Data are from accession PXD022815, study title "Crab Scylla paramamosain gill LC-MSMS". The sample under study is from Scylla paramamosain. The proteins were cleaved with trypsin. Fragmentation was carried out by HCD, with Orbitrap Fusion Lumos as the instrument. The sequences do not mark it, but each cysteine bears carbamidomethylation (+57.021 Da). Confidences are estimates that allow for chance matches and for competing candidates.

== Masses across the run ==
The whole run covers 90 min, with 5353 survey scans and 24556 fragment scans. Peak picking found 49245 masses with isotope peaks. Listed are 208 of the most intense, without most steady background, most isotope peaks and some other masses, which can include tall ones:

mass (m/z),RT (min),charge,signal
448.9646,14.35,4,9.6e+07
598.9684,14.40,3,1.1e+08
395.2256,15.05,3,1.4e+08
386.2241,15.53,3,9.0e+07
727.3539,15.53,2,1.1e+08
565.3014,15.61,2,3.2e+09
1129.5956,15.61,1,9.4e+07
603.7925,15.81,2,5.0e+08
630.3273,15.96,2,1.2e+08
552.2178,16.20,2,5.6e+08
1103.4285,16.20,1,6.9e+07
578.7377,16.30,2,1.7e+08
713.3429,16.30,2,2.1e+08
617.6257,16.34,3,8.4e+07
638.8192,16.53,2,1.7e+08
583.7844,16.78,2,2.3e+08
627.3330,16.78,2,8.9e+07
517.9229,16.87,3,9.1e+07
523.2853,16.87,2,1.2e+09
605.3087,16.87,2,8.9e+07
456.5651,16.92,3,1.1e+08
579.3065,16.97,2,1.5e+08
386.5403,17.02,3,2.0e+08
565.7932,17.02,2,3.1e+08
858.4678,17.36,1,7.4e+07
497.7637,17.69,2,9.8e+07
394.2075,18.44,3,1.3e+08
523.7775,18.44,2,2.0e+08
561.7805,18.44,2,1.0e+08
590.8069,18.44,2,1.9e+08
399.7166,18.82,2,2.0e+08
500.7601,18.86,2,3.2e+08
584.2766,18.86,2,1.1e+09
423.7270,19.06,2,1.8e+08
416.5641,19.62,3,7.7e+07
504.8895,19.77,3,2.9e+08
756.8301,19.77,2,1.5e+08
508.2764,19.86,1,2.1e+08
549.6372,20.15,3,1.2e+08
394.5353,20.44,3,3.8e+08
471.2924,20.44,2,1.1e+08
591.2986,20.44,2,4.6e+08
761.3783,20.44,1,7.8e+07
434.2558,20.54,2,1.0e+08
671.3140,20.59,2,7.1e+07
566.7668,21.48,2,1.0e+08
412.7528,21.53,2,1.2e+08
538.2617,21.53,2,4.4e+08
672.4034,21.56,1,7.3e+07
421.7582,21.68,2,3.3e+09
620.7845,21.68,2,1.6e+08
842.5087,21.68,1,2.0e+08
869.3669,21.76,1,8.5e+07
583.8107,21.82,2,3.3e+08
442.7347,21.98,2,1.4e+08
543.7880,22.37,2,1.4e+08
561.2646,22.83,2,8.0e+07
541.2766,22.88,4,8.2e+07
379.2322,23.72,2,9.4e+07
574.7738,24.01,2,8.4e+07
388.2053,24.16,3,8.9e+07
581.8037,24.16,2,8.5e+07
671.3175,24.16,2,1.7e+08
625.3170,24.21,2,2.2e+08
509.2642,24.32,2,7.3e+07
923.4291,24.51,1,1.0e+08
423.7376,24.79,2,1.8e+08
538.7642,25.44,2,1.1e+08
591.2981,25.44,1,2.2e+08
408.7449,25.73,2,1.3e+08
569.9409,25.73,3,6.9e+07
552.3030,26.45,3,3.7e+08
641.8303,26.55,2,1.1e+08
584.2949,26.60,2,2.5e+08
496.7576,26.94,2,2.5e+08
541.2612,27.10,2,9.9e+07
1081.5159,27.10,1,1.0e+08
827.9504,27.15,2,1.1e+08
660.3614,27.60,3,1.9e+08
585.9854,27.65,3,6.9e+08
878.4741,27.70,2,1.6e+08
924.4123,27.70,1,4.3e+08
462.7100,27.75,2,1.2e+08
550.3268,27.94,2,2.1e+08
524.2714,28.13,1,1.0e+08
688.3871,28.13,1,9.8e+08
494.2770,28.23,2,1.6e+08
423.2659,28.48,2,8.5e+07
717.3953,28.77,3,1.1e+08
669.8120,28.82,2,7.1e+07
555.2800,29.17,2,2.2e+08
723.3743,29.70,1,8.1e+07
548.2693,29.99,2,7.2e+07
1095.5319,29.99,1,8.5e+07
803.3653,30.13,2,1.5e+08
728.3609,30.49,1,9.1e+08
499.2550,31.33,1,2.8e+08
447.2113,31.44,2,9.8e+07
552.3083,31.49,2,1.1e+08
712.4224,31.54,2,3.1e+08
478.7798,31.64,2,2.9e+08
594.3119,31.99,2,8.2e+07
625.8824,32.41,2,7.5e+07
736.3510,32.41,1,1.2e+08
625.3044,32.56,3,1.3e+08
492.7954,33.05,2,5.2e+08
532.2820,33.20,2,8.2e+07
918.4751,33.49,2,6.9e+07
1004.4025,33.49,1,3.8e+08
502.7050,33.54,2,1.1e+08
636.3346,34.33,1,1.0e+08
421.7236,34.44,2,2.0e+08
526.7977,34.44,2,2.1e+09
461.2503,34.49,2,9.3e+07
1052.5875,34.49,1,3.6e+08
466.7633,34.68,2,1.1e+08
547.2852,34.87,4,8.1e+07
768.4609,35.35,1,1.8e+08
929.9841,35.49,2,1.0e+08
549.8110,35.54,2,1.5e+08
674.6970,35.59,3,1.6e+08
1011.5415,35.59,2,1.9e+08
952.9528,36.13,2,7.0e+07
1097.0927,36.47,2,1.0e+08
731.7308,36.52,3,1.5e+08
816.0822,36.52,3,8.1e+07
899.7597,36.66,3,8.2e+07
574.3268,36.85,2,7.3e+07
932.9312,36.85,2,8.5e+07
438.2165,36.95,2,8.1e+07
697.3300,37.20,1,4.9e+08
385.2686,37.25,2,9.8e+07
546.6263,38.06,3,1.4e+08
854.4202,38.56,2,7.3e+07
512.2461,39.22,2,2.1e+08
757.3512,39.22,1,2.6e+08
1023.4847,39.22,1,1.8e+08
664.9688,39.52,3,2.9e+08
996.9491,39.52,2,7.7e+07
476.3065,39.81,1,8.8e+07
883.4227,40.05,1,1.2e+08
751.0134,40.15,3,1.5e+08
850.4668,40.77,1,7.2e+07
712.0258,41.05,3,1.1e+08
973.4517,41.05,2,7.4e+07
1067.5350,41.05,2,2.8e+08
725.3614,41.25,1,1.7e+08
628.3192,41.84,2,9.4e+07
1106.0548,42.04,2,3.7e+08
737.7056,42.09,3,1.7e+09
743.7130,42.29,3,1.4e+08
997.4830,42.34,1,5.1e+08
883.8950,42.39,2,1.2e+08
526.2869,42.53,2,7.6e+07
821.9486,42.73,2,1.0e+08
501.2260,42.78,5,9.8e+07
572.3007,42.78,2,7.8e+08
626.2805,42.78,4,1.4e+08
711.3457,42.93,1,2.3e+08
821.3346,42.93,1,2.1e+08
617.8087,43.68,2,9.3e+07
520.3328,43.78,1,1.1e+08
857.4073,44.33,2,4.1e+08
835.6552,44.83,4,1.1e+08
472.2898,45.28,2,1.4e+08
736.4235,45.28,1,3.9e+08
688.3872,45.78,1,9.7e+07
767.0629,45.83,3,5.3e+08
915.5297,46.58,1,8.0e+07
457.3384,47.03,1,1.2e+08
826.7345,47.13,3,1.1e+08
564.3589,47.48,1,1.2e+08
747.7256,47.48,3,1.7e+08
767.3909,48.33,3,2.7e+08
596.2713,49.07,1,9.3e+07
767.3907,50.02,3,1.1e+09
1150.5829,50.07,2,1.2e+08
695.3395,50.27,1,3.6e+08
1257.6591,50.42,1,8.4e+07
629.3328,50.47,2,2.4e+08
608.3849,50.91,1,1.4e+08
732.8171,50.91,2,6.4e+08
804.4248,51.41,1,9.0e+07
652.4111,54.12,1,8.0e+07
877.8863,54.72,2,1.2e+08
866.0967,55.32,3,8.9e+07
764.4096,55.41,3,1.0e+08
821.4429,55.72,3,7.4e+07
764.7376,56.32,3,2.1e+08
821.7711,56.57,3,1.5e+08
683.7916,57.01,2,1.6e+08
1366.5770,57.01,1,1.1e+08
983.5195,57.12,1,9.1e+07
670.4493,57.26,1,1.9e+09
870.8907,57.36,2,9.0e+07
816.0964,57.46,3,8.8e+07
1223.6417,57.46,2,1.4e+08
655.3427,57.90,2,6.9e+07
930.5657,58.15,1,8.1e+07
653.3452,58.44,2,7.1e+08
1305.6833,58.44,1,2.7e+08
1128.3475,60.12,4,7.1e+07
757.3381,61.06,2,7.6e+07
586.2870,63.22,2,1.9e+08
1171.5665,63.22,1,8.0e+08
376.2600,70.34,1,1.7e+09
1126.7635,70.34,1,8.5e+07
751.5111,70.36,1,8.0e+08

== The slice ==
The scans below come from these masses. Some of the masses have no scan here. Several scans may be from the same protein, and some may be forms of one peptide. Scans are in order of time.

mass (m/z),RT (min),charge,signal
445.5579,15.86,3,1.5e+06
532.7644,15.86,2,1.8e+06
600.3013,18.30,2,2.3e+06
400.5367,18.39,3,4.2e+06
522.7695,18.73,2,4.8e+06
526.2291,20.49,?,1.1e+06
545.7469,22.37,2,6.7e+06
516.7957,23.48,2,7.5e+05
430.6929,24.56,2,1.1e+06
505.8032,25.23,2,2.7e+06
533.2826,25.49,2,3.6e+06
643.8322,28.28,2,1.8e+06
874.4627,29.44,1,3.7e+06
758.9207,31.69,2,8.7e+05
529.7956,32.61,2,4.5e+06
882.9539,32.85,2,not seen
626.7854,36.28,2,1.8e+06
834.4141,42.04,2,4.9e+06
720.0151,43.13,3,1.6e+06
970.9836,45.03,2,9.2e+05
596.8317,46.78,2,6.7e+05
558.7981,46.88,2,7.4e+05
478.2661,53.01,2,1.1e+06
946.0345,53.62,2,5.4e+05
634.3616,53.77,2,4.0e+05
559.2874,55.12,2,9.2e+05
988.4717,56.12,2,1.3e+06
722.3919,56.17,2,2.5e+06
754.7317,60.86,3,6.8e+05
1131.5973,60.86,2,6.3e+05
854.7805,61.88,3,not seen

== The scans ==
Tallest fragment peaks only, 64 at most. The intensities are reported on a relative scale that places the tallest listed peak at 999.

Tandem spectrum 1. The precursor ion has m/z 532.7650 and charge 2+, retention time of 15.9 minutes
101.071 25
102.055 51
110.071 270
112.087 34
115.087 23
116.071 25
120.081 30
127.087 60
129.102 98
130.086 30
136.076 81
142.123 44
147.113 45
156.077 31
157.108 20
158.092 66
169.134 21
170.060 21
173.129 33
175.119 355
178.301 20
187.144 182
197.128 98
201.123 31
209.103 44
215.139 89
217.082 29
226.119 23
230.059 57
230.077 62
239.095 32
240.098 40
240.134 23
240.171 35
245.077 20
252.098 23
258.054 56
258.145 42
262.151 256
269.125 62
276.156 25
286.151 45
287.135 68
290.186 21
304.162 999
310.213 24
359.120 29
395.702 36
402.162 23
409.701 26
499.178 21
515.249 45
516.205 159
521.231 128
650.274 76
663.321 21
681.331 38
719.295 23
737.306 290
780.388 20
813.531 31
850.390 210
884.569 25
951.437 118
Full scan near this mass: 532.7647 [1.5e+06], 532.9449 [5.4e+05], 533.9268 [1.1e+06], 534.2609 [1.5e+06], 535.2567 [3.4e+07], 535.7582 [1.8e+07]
Best match: ITLSEGSDSR, very strong, 99%
Protein: Clotting protein (A0A3G1VUM8)
Annotation: y1 175.119; y7 737.306; y2 262.151; y8 850.390; a2 187.144; y5 521.231; y9 951.437; b2-H2O 197.128; b2 215.139; y6 650.274; y1-NH3 158.092; imm(E) 102.055; imm(R-NH3) 112.087; b3-H2O 310.213; y7-H2O 719.295; y1-H2O 157.108

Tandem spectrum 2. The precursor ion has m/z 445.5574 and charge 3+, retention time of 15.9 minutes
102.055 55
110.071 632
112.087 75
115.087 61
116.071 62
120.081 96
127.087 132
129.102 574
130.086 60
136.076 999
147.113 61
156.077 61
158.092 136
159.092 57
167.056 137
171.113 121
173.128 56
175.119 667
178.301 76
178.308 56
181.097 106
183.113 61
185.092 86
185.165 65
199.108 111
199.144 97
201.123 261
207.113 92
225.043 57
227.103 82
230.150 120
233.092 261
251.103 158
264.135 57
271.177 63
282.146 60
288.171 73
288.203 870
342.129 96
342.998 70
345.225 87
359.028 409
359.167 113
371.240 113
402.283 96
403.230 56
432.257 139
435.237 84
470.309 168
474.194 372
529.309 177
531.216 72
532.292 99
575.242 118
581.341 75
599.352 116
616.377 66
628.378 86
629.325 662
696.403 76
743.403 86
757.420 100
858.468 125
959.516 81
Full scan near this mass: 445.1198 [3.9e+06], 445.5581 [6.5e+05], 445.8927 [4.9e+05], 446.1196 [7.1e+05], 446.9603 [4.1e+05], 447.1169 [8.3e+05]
Best match: YDPTTKPEDIR, very strong, 99%
Protein: Glutathione peroxidase (O3P69_016323, A0AAW0TE57)
Annotation: imm(Y) 136.076; y2 288.203; y1 175.119; y5 629.325; a2 251.103; y1-NH3 158.092; y7 858.468; y6 757.420; int PED 342.129; y8 959.516; imm(R-NH3) 112.087; y2-NH3 271.177; y3 403.230; imm(E) 102.055

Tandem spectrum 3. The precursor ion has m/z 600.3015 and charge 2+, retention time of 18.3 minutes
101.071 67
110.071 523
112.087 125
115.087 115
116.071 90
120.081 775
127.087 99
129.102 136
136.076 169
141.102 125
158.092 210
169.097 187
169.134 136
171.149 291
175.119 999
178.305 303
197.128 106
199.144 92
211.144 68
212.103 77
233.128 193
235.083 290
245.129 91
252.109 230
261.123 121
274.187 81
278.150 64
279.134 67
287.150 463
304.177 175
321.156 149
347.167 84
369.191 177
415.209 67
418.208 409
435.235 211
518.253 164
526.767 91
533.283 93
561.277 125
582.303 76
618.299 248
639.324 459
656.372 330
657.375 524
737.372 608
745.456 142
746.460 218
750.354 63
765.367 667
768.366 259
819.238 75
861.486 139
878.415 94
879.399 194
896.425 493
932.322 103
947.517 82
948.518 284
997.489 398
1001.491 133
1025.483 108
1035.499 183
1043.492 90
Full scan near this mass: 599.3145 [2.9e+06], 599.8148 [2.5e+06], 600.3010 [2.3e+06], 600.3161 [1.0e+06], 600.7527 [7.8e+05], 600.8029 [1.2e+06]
Best match: FRQEGFPYR, very strong, 99%
Protein: Clotting protein (A0A3G1VUM8)
Annotation: y1 175.119; imm(F) 120.081; b6 765.367; a6 737.372; y7 896.425; b2-NH3 287.150; y5 639.324; y3-NH3 418.208; a8 997.489; y6 768.366; b5 618.299; y3 435.235; y1-NH3 158.092; y7-NH3 879.399; int PY-CO 233.128; y8-NH3 1035.499; b2 304.177; imm(Y) 136.076; y8-NH3^2 518.253; y2-NH3 321.156; b4 561.277; imm(R-NH3) 112.087; int PY 261.123; b8 1025.483; y7-H2O 878.415; a4 533.283; y8^2 526.767; int FP 245.129; y4 582.303; b3-NH3 415.209; imm(Q) 101.071; y6-H2O 750.354

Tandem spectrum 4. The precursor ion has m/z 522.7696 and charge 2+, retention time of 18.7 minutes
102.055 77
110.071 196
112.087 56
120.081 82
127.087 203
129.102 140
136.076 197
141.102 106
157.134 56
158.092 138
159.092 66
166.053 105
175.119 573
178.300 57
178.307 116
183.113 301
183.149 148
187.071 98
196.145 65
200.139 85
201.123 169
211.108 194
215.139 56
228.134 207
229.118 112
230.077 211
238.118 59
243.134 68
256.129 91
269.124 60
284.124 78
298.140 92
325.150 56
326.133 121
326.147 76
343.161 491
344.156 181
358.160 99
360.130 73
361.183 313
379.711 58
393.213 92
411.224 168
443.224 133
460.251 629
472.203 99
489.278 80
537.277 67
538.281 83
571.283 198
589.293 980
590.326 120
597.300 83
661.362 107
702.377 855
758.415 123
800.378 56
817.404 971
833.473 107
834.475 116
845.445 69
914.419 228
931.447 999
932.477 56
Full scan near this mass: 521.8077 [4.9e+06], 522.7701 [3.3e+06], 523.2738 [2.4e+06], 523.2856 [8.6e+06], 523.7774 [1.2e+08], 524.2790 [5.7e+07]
Best match: INDIEVGER, very strong, 99%
Protein: Clotting protein (A0A3G1VUM8)
Annotation: y8 931.447; y5 589.293; y7 817.404; y6 702.377; y4 460.251; y1 175.119; b3 343.161; y3 361.183; y8-NH3 914.419; int ND 230.077; b2 228.134; y5-H2O 571.283; b2-NH3 211.108; y3-NH3 344.156; y1-NH3 158.092; y4-NH3 443.224; b3-NH3 326.133; int DI 229.118; int DIE 358.160; int NDIE 472.203; int GE 187.071; a2 200.139; imm(E) 102.055; int IE 243.134; y7-NH3 800.378; imm(R-NH3) 112.087; b3-H2O 325.150; int IE-CO 215.139
Probably co-isolated: LSSPATLNSR/2 at m/z 523.29, with b2 201.123; y4 489.278; y5 590.326; y6 661.362; y7 758.415; y8 845.445; y9 932.477

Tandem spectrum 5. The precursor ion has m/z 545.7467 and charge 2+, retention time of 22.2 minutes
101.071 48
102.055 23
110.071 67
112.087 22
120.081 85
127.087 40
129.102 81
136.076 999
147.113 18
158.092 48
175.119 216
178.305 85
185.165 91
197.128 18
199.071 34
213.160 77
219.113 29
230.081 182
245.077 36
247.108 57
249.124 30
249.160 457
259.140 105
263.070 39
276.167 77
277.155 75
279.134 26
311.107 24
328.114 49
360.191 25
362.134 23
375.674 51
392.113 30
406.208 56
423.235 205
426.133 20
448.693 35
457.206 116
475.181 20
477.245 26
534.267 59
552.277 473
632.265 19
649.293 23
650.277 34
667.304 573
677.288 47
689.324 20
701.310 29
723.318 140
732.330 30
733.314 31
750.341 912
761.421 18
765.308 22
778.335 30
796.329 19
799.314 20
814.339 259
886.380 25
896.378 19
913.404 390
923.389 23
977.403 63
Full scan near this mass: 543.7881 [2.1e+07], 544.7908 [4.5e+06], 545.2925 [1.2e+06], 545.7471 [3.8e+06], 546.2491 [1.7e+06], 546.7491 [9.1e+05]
Best match: LYM[Oxidation]DEFTR, very strong, 99%
Protein: Clotting protein (A0A3G1VUM8)
Annotation: imm(Y) 136.076; y6-CH4SO 750.341; y5 667.304; y4 552.277; a2 249.160; y7-CH4SO 913.404; y6 814.339; y1 175.119; y3 423.235; imm(F) 120.081; y2 276.167; b2 277.155; y7 977.403; y4-H2O 534.267; y3-NH3 406.208; y1-NH3 158.092; int M[Oxidation]D 263.070; int DE 245.077; y5-NH3 650.277; int M[Oxidation]DE 392.113; int FT 249.124; b3-CH4SO 360.191; int YM[Oxidation] 311.107; y5-H2O 649.293; imm(E) 102.055; imm(R-NH3) 112.087; int YM[Oxidation]D 426.133; y6-H2O 796.329

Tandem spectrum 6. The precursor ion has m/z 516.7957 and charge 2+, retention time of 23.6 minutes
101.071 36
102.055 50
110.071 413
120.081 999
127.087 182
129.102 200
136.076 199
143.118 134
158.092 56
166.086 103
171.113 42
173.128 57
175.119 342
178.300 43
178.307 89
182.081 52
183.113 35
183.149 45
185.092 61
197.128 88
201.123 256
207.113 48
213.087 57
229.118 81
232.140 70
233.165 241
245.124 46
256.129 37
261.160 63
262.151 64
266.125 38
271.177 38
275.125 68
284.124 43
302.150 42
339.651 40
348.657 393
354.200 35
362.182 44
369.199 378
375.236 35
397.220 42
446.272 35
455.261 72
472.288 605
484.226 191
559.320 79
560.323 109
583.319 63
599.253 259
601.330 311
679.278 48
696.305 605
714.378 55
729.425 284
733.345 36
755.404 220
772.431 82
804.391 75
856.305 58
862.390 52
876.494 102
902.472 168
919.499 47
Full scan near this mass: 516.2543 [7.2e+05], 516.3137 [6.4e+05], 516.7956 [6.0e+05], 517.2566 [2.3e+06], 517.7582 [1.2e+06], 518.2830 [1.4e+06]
Best match: IFK[Carbamyl]EPISR, strong, 90%
Protein: Phosphoglycerate kinase (O3P69_008036, A0AAW0T060)
Annotation: imm(F) 120.081; y4 472.288; y1 175.119; y5 601.330; a2 233.165; y6-NH3 755.404; y7-NH3 902.472; y6 772.431; y4-NH3 455.261; y2 262.151; b2 261.160; y5-H2O 583.319; y1-NH3 158.092; imm(E) 102.055; y7 919.499; y2-NH3 245.124; y3 375.236

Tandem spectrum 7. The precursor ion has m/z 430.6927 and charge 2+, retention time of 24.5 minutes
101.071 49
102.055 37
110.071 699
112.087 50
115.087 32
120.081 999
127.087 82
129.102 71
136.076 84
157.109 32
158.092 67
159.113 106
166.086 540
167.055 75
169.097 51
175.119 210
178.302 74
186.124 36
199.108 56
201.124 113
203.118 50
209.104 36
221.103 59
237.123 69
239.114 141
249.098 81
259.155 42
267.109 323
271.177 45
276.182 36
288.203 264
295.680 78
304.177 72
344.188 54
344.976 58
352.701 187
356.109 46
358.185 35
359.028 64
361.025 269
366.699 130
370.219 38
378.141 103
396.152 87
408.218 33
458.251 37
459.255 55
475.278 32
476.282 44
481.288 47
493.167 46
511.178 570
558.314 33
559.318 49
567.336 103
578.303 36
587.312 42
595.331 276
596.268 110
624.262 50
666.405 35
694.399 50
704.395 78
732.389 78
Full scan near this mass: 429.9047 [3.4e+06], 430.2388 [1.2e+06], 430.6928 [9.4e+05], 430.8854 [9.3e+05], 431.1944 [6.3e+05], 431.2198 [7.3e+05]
Best match: HEEDIAF, strong, 95%
Protein: Clotting protein (A0A3G1VUM8)
Annotation: imm(F) 120.081; imm(H) 110.071; b4 511.178; y1 166.086; b2 267.109; a2 239.114; a5 596.268; b3-H2O 378.141; b3 396.152; b2-H2O 249.098; y2 237.123; b5 624.262; b4-H2O 493.167; imm(E) 102.055

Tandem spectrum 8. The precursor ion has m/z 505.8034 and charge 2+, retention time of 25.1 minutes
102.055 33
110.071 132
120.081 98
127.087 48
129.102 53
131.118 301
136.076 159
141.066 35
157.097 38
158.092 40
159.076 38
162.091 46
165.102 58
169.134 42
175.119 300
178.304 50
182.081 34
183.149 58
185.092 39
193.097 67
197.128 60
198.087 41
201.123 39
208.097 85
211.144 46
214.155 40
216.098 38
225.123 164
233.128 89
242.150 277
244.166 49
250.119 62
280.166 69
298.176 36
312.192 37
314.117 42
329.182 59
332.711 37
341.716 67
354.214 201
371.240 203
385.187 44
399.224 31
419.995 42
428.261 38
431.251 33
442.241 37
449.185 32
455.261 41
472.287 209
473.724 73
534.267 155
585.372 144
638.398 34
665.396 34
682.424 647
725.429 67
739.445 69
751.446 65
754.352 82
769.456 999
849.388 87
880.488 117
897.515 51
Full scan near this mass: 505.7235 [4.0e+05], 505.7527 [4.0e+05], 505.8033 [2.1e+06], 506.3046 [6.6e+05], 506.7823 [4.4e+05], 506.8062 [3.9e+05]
Best match: LQSPLTPVR, very strong, 99%
Protein: Clotting protein (A0A3G1VUM8)
Annotation: y7 769.456; y6 682.424; y1 175.119; b2 242.150; y4 472.287; y3 371.240; y3-NH3 354.214; b2-NH3 225.123; y5 585.372; y8-NH3 880.488; int SPL-H2O 280.166; y6^2 341.716; y7-H2O 751.446; int PV 197.128; b3 329.182; int PL-CO 183.149; y8 897.515; int PL 211.144; int PV-CO 169.134; int QS-H2O 198.087; y4-NH3 455.261; y1-NH3 158.092; a2 214.155; int SP 185.092; int QS 216.098; int SP-CO 157.097; int PLT 312.192; y6-H2O^2 332.711; int SPL 298.176; y6-NH3 665.396; int SPLT 399.224

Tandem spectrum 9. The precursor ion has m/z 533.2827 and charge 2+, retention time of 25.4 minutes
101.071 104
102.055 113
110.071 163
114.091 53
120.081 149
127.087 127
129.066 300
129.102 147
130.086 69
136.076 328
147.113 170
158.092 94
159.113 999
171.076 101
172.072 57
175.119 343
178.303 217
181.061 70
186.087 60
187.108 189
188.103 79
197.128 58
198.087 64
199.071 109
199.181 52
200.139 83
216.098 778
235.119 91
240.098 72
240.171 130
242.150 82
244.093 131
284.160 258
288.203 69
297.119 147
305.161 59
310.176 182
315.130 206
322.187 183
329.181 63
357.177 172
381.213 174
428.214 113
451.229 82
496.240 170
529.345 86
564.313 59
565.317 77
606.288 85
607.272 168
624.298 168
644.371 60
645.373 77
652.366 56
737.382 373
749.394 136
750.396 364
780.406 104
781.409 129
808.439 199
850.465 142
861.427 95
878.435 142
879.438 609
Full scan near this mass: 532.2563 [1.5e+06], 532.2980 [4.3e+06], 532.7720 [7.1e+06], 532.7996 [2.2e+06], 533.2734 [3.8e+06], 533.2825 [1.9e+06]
Best match: TNILQDAYK, very strong, 99%
Protein: Clotting protein (A0A3G1VUM8)
Annotation: b2 216.098; y6 737.382; imm(Y) 136.076; int QDA 315.130; y2 310.176; y3 381.213; int LQD 357.177; y1 147.113; y4 496.240; y5 624.298; y5-NH3 607.272; y1-H2O 129.102; y7 850.465; int LQDA 428.214; b2-NH3 199.071; imm(Q) 101.071; y5-H2O 606.288; a2 188.103; y1-NH3 130.086; b2-H2O 198.087; b3 329.181

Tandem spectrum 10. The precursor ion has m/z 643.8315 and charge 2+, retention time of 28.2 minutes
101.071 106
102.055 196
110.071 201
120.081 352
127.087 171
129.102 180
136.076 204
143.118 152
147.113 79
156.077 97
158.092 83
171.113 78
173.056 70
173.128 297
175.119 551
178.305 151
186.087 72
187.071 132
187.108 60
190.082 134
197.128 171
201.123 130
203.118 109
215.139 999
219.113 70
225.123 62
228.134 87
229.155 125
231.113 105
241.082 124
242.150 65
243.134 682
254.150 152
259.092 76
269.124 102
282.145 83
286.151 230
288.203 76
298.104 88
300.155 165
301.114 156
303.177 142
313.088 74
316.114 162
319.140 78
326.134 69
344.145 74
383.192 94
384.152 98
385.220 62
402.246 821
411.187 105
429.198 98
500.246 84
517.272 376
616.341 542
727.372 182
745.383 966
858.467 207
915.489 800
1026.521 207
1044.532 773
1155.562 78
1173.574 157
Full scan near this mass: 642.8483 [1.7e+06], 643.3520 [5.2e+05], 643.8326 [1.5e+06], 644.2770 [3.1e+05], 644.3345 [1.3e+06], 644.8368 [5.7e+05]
Best match: LEEGIEVDVQR, very strong, 99%
Protein: Clotting protein (A0A3G1VUM8)
Annotation: a2 215.139; y6 745.383; y3 402.246; y8 915.489; y9 1044.532; b2 243.134; y1 175.119; y5 616.341; y4 517.272; y2-NH3 286.151; y9-H2O 1026.521; y7 858.467; imm(E) 102.055; y6-H2O 727.372; int EGI 300.155; int EEG 316.114; y10 1173.574; int GI-CO 143.118; y2 303.177; int EG 187.071; int EE-H2O 241.082; imm(Q) 101.071; b4-H2O 411.187; b4 429.198; int EEG-H2O 298.104; int VQ 228.134; y4-NH3 500.246; y1-NH3 158.092; int EGI-H2O 282.145; int GI 171.113; y10-H2O 1155.562; int EE 259.092; int EVD 344.145; int EVD-H2O 326.134; y3-NH3 385.220; b2-H2O 225.123

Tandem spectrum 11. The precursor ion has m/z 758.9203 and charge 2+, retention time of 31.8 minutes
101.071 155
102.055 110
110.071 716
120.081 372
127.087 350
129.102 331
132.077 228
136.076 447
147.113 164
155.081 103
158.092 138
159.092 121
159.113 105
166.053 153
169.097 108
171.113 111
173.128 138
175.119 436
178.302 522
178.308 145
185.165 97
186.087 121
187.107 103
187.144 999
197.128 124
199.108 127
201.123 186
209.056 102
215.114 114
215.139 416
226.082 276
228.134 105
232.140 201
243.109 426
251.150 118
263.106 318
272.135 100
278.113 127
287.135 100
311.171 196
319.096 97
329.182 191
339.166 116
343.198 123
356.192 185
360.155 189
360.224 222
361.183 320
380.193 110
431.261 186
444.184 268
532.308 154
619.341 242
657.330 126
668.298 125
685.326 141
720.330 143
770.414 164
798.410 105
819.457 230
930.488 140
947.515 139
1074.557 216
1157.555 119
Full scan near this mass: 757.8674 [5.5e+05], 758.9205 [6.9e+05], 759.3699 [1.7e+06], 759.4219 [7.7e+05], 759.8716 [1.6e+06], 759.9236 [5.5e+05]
Best match: TLNQLQSLSTANVK, very strong, 99%
Protein: Clotting protein (A0A3G1VUM8)
Annotation: a2 187.144; b2 215.139; y1-H2O 129.102; y6 619.341; y8 819.457; y3 360.224; b3-H2O 311.171; b3 329.182; y4 431.261; int LNQ 356.192; y1 147.113; imm(Q) 101.071; y5 532.308; y9-NH3 930.488; y9 947.515; b2-H2O 197.128; y3-NH3 343.198; int TAN 287.135

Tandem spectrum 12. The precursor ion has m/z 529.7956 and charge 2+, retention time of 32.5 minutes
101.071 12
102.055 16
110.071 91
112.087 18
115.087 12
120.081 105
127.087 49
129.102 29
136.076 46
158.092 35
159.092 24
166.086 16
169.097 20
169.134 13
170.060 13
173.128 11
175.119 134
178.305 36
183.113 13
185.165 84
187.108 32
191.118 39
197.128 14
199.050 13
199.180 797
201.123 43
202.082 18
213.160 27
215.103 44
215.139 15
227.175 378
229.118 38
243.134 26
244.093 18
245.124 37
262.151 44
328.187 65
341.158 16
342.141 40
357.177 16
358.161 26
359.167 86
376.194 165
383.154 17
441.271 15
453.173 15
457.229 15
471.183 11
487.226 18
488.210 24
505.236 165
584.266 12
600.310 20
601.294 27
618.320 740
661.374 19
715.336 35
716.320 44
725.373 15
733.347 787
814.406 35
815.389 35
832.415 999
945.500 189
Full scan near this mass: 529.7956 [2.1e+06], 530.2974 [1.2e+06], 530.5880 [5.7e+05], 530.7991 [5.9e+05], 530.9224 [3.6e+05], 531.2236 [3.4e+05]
Best match: LLVDLENSR, very strong, 99%
Protein: Clotting protein (A0A3G1VUM8)
Annotation: y7 832.415; a2 199.180; y6 733.347; y5 618.320; b2 227.175; y8 945.500; y4 505.236; y3 376.194; y1 175.119; y3-NH3 359.167; int LV-CO 185.165; int LVD 328.187; y2 262.151; int VD 215.103; y6-NH3 716.320; int DL-CO 201.123; int DL 229.118; y2-NH3 245.124; y1-NH3 158.092; y7-H2O 814.406; y7-NH3 815.389; y6-H2O 715.336; int VD-CO 187.108; y5-NH3 601.294; int LV 213.160; int DLE 358.161; int LE 243.134; y4-NH3 488.210; y5-H2O 600.310; int NS 202.082; imm(R-NH3) 112.087; y4-H2O 487.226; int EN 244.093; int LEN 357.177; imm(E) 102.055; int LE-CO 215.139; int VDLE 457.229; b4 441.271

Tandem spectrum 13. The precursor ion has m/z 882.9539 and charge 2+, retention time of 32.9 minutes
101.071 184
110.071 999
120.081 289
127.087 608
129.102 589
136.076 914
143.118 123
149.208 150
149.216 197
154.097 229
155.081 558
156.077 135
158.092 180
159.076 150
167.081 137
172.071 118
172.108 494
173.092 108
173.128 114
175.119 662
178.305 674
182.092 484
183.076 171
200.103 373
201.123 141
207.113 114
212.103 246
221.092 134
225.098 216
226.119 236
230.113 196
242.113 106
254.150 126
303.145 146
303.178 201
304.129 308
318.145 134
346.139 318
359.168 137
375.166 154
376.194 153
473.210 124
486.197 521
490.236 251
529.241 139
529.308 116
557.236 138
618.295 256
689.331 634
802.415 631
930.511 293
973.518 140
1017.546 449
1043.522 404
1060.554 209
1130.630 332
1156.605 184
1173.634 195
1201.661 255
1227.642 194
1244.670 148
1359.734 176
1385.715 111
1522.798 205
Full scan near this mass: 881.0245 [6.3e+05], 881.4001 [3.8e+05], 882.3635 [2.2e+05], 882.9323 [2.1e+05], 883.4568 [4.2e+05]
Best match: QAYGTALSK[Carbamyl]LAQNNSR, moderate, 80%; else another sequence or form, very weak, 20%
Protein: transketolase (O3P69_006009, A0AAW0U555), if the peptide is right
Annotation: imm(Y) 136.076; y1 175.119; y6 689.331; y7 802.415; int TA-H2O 155.081; a2 172.108; b2-H2O 182.092; y9-NH3 1043.522; b2 200.103; b3-NH3 346.139; y5 618.295; y4 490.236; int GTA-H2O 212.103; y9 1060.554; int GTA 230.113; y10 1173.634; y11-NH3 1227.642; a1 101.071; y10-NH3 1156.605; y1-NH3 158.092; b2-NH3 183.076; y3 376.194; int GT 159.076; y11 1244.670; int LS 201.123; y8 973.518; y3-NH3 359.168; int YG 221.092; y4-NH3 473.210; int LS-CO 173.128; y13-NH3 1385.715; int TA 173.092

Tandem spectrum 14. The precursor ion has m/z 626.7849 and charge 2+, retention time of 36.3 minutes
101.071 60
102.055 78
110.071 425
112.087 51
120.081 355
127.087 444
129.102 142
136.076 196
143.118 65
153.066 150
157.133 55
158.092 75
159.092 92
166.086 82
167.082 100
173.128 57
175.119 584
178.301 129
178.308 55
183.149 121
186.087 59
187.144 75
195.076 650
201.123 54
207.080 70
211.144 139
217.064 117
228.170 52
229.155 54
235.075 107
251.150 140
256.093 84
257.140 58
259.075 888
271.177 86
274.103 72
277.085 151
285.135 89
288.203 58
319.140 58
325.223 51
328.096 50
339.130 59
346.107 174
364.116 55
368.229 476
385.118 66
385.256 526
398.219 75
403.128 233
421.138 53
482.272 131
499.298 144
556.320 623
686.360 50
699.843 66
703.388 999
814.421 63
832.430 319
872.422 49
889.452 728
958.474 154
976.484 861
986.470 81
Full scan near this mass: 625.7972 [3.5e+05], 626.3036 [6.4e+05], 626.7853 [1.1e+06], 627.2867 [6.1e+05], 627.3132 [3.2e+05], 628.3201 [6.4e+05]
Best match: [Acetyl]-SM[Oxidation]SGEFGNPLR, very strong, 99%
Protein: Rab6 (O3P69_007569, A0AAW0UXT0)
Annotation: y6 703.388; b2-H2O 259.075; y9 976.484; y8 889.452; y5 556.320; y1 175.119; y3 385.256; y3-NH3 368.229; imm(F) 120.081; y7 832.430; b4-H2O 403.128; b3-H2O 346.107; y9-H2O 958.474; b2 277.085; y4 499.298; int PL 211.144; y4-NH3 482.272; int PL-CO 183.149; int M[Oxidation]S-H2O 217.064; int M[Oxidation]S 235.075; y2-NH3 271.177; int SGE-H2O 256.093; a1 102.055; y1-NH3 158.092; int SGE 274.103; int M[Oxidation]S-CO 207.080; y7-H2O 814.421; y2 288.203; int FGN 319.140; b3 364.116; b4 421.138; imm(R-NH3) 112.087; y6-NH3 686.360; y8-NH3 872.422

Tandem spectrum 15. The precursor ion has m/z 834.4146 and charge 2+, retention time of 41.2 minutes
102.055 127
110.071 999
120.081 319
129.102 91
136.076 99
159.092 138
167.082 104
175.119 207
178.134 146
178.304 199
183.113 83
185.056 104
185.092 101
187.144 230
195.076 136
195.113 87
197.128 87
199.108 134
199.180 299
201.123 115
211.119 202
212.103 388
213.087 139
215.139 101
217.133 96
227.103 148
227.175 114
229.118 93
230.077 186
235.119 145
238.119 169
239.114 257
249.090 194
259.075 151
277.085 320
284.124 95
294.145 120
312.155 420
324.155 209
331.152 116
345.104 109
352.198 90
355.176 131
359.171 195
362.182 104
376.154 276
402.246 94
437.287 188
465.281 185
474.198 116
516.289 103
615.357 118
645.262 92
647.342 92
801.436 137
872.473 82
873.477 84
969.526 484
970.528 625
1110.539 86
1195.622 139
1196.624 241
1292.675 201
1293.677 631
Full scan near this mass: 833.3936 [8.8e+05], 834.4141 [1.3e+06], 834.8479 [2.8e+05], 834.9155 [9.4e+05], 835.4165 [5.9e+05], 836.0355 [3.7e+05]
Best match: M[Oxidation]EVPPEPAWVNNIR, very strong, 99%
Protein: Clotting protein (A0A3G1VUM8)
Annotation: y8 969.526; b3-CH4SO 312.155; b2 277.085; b3 376.154; int PPE 324.155; y1 175.119; y11 1292.675; a2 249.090; b2-H2O 259.075; y10 1195.622; b2-CH4SO 213.087; imm(W) 159.092; y6 801.436; int PAW 355.176; imm(E) 102.055; y5 615.357; y4 516.289; y3 402.246; y7 iso1 873.477; y7 872.473

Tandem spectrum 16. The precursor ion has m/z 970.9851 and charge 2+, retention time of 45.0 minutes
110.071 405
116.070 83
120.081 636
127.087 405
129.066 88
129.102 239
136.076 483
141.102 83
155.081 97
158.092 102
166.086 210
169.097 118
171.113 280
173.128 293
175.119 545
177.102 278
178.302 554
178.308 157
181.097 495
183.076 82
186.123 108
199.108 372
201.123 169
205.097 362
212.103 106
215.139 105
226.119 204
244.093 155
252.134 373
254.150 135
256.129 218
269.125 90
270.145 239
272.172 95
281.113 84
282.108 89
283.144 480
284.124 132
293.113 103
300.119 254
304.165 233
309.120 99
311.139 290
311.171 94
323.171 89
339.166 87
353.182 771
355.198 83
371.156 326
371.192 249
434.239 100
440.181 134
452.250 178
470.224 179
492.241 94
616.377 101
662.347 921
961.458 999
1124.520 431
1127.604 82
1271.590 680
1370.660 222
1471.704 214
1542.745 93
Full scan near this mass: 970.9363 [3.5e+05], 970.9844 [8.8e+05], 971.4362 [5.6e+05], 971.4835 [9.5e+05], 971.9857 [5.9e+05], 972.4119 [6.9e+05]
Best match: SIPTATVFYPSDAVSTER, very strong, 99%
Protein: transketolase (O3P69_006009, A0AAW0U555)
Annotation: y9 961.458; y6 662.347; y11 1271.590; imm(F) 120.081; y1 175.119; imm(Y) 136.076; y10 1124.520; int PTA-H2O 252.134; int PSDA 371.156; a2 173.128; int PSD 300.119; int PTAT 371.192; int PTA 270.145; y2 304.165; y12 1370.660; y13 1471.704; int PSDAV 470.224; b5-H2O 452.250; b2 201.123; y1-NH3 158.092; y4 492.241; y14 1542.745; int PSD-H2O 282.108

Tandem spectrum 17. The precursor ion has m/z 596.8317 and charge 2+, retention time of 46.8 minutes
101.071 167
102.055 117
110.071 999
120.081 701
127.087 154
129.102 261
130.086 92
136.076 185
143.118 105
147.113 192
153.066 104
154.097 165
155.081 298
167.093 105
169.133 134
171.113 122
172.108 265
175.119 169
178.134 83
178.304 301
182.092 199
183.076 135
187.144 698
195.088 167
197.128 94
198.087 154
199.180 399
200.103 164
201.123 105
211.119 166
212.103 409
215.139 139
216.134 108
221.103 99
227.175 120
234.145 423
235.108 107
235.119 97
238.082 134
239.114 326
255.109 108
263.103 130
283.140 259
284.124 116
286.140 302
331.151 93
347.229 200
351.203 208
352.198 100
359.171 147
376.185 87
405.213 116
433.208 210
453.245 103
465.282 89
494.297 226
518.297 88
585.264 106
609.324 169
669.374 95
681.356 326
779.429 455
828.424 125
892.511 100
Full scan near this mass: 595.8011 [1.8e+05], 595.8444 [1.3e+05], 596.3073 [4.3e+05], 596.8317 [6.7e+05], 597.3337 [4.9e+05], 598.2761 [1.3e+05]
Best match: QATIGIDFLSK, very strong, 99%
Protein: Rab6 (O3P69_007569, A0AAW0UXT0)
Annotation: imm(F) 120.081; y7 779.429; y2 234.145; b7-H2O 681.356; int GID 286.140; a2 172.108; y1-H2O 129.102; b3-H2O 283.140; y4 494.297; int GIDF 433.208; y3 347.229; b2-H2O 182.092; y1 147.113; y5 609.324; a1 101.071; b2 200.103; b2-NH3 183.076; b8-H2O 828.424; b3-NH3 284.124; y2-H2O 216.134; b5-H2O 453.245; y8 892.511; y1-NH3 130.086; int IDF 376.185

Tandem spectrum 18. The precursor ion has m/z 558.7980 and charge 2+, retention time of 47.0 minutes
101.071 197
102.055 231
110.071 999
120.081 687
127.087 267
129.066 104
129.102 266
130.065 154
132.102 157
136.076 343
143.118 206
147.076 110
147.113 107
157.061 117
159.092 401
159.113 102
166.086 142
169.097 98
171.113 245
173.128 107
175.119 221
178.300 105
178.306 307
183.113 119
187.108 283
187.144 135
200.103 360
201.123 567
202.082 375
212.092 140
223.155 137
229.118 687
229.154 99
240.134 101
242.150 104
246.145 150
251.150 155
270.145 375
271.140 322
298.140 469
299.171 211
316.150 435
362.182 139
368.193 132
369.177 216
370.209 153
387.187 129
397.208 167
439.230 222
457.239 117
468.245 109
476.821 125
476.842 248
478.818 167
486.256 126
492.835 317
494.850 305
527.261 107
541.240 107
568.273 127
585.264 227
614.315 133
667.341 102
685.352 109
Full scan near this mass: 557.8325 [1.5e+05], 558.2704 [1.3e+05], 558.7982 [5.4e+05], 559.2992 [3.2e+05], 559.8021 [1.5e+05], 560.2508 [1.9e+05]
Best match: VESVAQAVSNL, very strong, 99%
Protein: Proteasome subunit alpha type-5 (O3P69_007034, A0AAW0V592)
Annotation: b2 229.118; a2 201.123; b3-H2O 298.140; b3 316.150; int AQA 271.140; imm(E) 102.055; int VAQ 299.171; imm(Q) 101.071; b4-H2O 397.208; y1 132.102; int VAQA 370.209; y2 246.145; b6 614.315; int ESVA 387.187; b5 486.256; b5-H2O 468.245; b7 685.352; b7-H2O 667.341

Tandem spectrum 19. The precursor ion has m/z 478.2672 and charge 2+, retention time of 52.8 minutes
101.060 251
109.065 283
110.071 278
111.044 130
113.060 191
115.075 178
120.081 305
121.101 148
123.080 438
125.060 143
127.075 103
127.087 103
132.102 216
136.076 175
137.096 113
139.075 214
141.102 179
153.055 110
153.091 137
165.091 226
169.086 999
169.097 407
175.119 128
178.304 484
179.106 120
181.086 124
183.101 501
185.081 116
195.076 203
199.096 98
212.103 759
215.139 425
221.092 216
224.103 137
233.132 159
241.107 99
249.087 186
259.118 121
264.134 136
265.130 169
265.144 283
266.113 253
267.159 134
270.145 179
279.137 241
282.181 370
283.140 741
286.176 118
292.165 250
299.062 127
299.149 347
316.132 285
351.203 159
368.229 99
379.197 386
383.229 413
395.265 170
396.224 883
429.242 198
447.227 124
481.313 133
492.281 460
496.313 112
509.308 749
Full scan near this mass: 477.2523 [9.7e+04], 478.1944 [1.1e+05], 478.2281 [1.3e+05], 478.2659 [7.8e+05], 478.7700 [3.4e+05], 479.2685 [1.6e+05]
Best match: NPALLPAM[Oxidation]L, very strong, 99%
Protein: Clotting protein (A0A3G1VUM8)
Annotation: b4 396.224; b2 212.103; b5 509.308; b3 283.140; b5-NH3 492.281; y2-CH4SO 215.139; y4-CH4SO 383.229; b4-NH3 379.197; int PAL 282.181; int PAM[Oxidation] 316.132; b3-NH3 266.113; y2 279.137; y1 132.102; b2-NH3 195.076; int PALL 395.265; b3-H2O 265.130; a5 481.313; y4 447.227; y3-CH4SO 286.176; y5-CH4SO 496.313; a4 368.229

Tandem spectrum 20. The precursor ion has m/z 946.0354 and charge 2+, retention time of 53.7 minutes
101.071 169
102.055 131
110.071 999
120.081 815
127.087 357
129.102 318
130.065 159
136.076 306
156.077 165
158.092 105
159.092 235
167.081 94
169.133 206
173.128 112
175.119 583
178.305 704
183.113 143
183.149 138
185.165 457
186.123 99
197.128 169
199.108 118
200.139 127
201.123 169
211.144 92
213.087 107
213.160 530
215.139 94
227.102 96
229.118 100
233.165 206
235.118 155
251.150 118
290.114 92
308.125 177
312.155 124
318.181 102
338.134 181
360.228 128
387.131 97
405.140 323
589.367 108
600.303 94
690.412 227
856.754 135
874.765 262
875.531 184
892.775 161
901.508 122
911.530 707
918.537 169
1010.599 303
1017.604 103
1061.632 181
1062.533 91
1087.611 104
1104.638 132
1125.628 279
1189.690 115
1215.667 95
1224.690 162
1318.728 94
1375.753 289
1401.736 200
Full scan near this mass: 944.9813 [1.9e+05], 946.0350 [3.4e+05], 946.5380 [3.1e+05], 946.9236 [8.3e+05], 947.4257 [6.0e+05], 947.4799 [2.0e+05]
Best match: no reliable match

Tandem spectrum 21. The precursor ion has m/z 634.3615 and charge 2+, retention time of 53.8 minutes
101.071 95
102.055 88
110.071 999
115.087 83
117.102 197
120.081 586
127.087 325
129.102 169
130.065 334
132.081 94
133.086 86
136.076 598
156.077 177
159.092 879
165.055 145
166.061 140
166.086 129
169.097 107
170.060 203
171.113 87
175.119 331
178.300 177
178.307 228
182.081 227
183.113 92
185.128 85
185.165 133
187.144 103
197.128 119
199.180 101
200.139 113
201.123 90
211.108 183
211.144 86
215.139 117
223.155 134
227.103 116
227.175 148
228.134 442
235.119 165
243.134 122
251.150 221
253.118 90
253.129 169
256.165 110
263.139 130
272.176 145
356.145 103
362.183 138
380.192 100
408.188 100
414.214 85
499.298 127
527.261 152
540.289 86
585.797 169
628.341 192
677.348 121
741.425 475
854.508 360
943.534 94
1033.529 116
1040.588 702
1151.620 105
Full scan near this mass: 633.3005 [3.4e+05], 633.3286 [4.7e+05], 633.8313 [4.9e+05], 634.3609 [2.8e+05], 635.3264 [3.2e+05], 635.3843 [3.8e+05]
Best match: VQWILENLRP, very strong, 99%
Protein: CLIP domain-containing serine protease (O3P69_001712, A0AAW0V0G3)
Annotation: imm(W) 159.092; y8 1040.588; y6 741.425; b2 228.134; y7 854.508; y5 628.341; b2-NH3 211.108; y4 499.298; a2 200.139; y9-NH3 1151.620; imm(Q) 101.071; imm(E) 102.055; b3 414.214

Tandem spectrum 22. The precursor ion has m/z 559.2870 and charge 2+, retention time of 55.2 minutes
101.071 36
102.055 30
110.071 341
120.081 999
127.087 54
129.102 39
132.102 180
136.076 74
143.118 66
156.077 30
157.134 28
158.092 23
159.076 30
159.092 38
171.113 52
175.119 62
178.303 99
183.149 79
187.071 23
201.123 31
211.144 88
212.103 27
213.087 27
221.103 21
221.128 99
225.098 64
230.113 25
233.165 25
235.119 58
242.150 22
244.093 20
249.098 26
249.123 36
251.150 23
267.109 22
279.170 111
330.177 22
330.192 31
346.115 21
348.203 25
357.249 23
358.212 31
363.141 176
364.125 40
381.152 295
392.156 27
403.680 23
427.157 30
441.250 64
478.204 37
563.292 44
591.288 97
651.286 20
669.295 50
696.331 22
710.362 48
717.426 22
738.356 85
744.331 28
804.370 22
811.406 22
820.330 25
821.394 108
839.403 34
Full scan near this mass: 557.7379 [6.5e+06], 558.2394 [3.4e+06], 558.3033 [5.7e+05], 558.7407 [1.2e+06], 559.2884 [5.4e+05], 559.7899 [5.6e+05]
Best match: NEHPLFTFL, very strong, 99%
Protein: Glutathione peroxidase (O3P69_016323, A0AAW0TE57)
Annotation: imm(F) 120.081; imm(H) 110.071; b3 381.152; y1 132.102; b3-H2O 363.141; y2 279.170; b7-H2O 821.394; int FT-CO 221.128; b5 591.288; int PL 211.144; b6 738.356; int PL-CO 183.149; int HP 235.119; a6 710.362; a5 563.292; b3-NH3 364.125; b4 478.204; int FT 249.123; b7 839.403; int PLF 358.212; imm(E) 102.055; int EH-H2O 249.098; int HPL 348.203; a7 811.406; int EH 267.109; b2 244.093

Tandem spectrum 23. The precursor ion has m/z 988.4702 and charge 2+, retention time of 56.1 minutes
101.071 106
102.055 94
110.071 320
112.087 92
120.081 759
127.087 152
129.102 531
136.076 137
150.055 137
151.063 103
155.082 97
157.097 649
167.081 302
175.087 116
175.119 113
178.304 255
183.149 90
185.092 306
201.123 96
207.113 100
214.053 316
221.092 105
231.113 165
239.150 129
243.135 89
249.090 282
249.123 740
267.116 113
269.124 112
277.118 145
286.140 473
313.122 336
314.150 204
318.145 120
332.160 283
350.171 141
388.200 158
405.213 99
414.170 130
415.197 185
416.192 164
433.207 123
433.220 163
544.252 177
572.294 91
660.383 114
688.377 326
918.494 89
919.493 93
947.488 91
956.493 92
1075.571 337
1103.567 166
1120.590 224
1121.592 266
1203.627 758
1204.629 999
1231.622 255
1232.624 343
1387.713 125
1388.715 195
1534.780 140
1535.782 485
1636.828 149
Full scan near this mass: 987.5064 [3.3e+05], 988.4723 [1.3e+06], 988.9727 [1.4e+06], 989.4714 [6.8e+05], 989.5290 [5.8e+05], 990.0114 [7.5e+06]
Best match: GVEFVRPGGGFQPSFTM[Oxidation]F, very strong, 99%
Protein: Glutathione peroxidase (O3P69_016323, A0AAW0TE57)
Annotation: a12 iso1 1204.629; imm(F) 120.081; a12 1203.627; y2-CH4SO 249.123; b2 157.097; a2 129.102; b3 286.140; b12 iso1 1232.624; a11 1075.571; y2 313.122; b6 688.377; int PSF 332.160; b12 1231.622; int PSF-H2O 314.150; b4-H2O 415.197; int PGGGFQ 544.252; b11 1103.567; int PGGGF 416.192; y3-CH4SO 350.171; y3 414.170; b4 433.207; a6 660.383; int PGGG 269.124; imm(Q) 101.071; a4 405.213; imm(E) 102.055; b10 956.493; imm(R-NH3) 112.087

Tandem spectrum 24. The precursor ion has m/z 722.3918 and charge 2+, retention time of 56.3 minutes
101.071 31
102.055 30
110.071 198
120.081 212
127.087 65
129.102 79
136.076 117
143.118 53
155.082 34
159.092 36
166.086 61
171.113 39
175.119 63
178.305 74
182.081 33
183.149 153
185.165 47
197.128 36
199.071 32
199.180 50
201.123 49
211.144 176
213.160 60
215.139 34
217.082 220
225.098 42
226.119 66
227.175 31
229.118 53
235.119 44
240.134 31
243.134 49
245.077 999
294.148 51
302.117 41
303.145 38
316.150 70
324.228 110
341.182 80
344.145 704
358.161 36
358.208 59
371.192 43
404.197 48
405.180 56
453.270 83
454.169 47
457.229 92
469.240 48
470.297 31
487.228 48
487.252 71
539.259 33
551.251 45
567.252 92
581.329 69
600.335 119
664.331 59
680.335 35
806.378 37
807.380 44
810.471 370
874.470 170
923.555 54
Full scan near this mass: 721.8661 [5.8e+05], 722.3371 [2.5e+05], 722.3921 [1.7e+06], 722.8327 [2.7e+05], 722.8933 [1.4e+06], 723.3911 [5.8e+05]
Best match: DEVLIPILEQM[Oxidation]K, very strong, 99%
Protein: Clotting protein (A0A3G1VUM8)
Annotation: b2 245.077; b3 344.145; y7-CH4SO 810.471; a2 217.082; y7 874.470; y5-CH4SO 600.335; int LIP 324.228; b4 457.229; int PILE 453.270; y1-H2O 129.102; y4-CH4SO 487.252; a3 316.150; int PILEQ 581.329; y3-CH4SO 358.208; y5 664.331; y3-NH3 405.180; y8-CH4SO 923.555; y2 294.148; y3-H2O 404.197; y4 551.251; int LEQ 371.192; imm(Q) 101.071; imm(E) 102.055

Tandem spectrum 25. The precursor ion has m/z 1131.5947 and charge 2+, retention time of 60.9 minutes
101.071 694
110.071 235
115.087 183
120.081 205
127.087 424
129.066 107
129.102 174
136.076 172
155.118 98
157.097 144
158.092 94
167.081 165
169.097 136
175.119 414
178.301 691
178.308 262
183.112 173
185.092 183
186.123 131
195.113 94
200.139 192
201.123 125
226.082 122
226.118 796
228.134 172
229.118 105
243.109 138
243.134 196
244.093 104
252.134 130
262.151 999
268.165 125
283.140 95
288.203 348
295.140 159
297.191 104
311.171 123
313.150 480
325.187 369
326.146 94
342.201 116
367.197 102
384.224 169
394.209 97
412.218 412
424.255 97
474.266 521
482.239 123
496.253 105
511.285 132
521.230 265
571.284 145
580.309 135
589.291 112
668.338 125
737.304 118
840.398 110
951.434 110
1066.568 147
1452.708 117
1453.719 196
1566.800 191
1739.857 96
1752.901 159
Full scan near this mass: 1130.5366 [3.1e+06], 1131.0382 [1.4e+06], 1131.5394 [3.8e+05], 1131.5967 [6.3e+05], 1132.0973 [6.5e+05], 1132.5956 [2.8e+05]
Compared with scan 1, this peptide measures about 1197.66 Da heavier. Recurring here: scan 1's y1, y2, y5, y7 and y9.
Best match: SPQVVSVISSTLITLSEGSDSR, strong, 90%
Protein: Clotting protein (A0A3G1VUM8)
Annotation: y2 262.151; imm(Q) 101.071; b3 313.150; y1 175.119; b4 412.218; int PQV 325.187; y5 521.230; y14 iso1 1453.719; b2 185.092; a4 384.224; b2-H2O 167.081; b3-H2O 295.140; a2 157.097; b6-H2O 580.309; b5 511.285; y7 737.304; y14 1452.708; y9 951.434; b4-H2O 394.209; int PQVV 424.255; y1-NH3 158.092

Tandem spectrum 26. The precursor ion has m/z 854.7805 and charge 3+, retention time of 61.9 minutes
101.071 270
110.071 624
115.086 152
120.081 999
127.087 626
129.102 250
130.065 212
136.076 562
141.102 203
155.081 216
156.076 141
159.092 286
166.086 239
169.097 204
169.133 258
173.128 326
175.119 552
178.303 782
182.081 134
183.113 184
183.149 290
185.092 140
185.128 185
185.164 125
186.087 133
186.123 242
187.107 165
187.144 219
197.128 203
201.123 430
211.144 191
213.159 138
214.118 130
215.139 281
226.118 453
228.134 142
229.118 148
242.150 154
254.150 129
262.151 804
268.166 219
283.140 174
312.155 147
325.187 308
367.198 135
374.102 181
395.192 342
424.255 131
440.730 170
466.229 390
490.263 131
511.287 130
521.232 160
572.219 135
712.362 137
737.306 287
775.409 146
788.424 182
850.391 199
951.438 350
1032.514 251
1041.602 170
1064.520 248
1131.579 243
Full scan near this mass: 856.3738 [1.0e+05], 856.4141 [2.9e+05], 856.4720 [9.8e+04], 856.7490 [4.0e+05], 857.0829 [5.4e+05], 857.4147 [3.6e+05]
Best match: EK[Carbamyl]SPQVVSVISSTLITLSEGSDSR, very weak, 35%; else another sequence or form, moderate, 65%
Protein: Clotting protein (A0A3G1VUM8), if the peptide is right
Annotation: y2 262.151; y1 175.119; y9 951.438; int PQV 325.187; y7 737.306; imm(Q) 101.071; y10 1064.520; y8 850.391; b2-H2O 283.140; b8-H2O^2 440.730; y5 521.232; b6 712.362; int PQVV 424.255; b9-H2O^2 490.263; int PQVVS 511.287

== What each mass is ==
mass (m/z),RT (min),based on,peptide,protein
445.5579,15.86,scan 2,YDPTTKPEDIR,Glutathione peroxidase (A0AAW0TE57)
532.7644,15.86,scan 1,ITLSEGSDSR,Clotting protein (A0A3G1VUM8)
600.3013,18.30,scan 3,FRQEGFPYR,Clotting protein (A0A3G1VUM8)
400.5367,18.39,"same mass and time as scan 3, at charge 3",FRQEGFPYR,Clotting protein (A0A3G1VUM8)
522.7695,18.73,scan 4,INDIEVGER,Clotting protein (A0A3G1VUM8)
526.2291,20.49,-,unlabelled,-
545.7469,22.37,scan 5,LYM[Oxidation]DEFTR,Clotting protein (A0A3G1VUM8)
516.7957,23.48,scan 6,IFK[Carbamyl]EPISR,Phosphoglycerate kinase (A0AAW0T060)
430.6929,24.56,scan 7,HEEDIAF,Clotting protein (A0A3G1VUM8)
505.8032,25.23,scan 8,LQSPLTPVR,Clotting protein (A0A3G1VUM8)
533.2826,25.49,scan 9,TNILQDAYK,Clotting protein (A0A3G1VUM8)
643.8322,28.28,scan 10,LEEGIEVDVQR,Clotting protein (A0A3G1VUM8)
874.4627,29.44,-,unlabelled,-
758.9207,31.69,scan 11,TLNQLQSLSTANVK,Clotting protein (A0A3G1VUM8)
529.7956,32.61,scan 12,LLVDLENSR,Clotting protein (A0A3G1VUM8)
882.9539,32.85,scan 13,QAYGTALSK[Carbamyl]LAQNNSR (uncertain),"transketolase (A0AAW0U555), if the peptide is right"
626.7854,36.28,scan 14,[Acetyl]-SM[Oxidation]SGEFGNPLR,Rab6 (A0AAW0UXT0)
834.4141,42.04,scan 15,M[Oxidation]EVPPEPAWVNNIR,Clotting protein (A0A3G1VUM8)
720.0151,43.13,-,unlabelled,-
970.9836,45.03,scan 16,SIPTATVFYPSDAVSTER,transketolase (A0AAW0U555)
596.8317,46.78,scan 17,QATIGIDFLSK,Rab6 (A0AAW0UXT0)
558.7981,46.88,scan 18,VESVAQAVSNL,Proteasome subunit alpha type-5 (A0AAW0V592)
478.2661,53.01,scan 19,NPALLPAM[Oxidation]L,Clotting protein (A0A3G1VUM8)
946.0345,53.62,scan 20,unlabelled,-
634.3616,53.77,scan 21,VQWILENLRP,CLIP domain-containing serine protease (A0AAW0V0G3)
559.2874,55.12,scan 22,NEHPLFTFL,Glutathione peroxidase (A0AAW0TE57)
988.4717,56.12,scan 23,GVEFVRPGGGFQPSFTM[Oxidation]F,Glutathione peroxidase (A0AAW0TE57)
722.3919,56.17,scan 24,DEVLIPILEQM[Oxidation]K,Clotting protein (A0A3G1VUM8)
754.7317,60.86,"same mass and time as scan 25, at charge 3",SPQVVSVISSTLITLSEGSDSR,Clotting protein (A0A3G1VUM8)
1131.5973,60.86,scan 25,SPQVVSVISSTLITLSEGSDSR,Clotting protein (A0A3G1VUM8)
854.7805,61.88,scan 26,EK[Carbamyl]SPQVVSVISSTLITLSEGSDSR (only a guess),"Clotting protein (A0A3G1VUM8), if the peptide is right"

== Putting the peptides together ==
- Scans 1, 3, 4, 5, 7, 8, 9, 10, 11, 12, 15, 19, 24 and 25: 14 peptides of Clotting protein (A0A3G1VUM8). These scans cover residues 67-75, 84-92, 118-131, 185-195, 438-449, 463-480, 646-667, 695-702, 748-756, 860-866, 1033-1041 and 1294-1307 of its 1537 residues. Scan 26 may belong here too.
- Scans 2, 22 and 23: 3 peptides of Glutathione peroxidase (O3P69_016323, A0AAW0TE57). These scans cover residues 36-53, 62-70 and 116-126 of its 137 residues.
- Scans 14 and 17: 2 peptides of Rab6 (O3P69_007569, A0AAW0UXT0). These scans cover residues 2-12 and 43-53 of its 212 residues.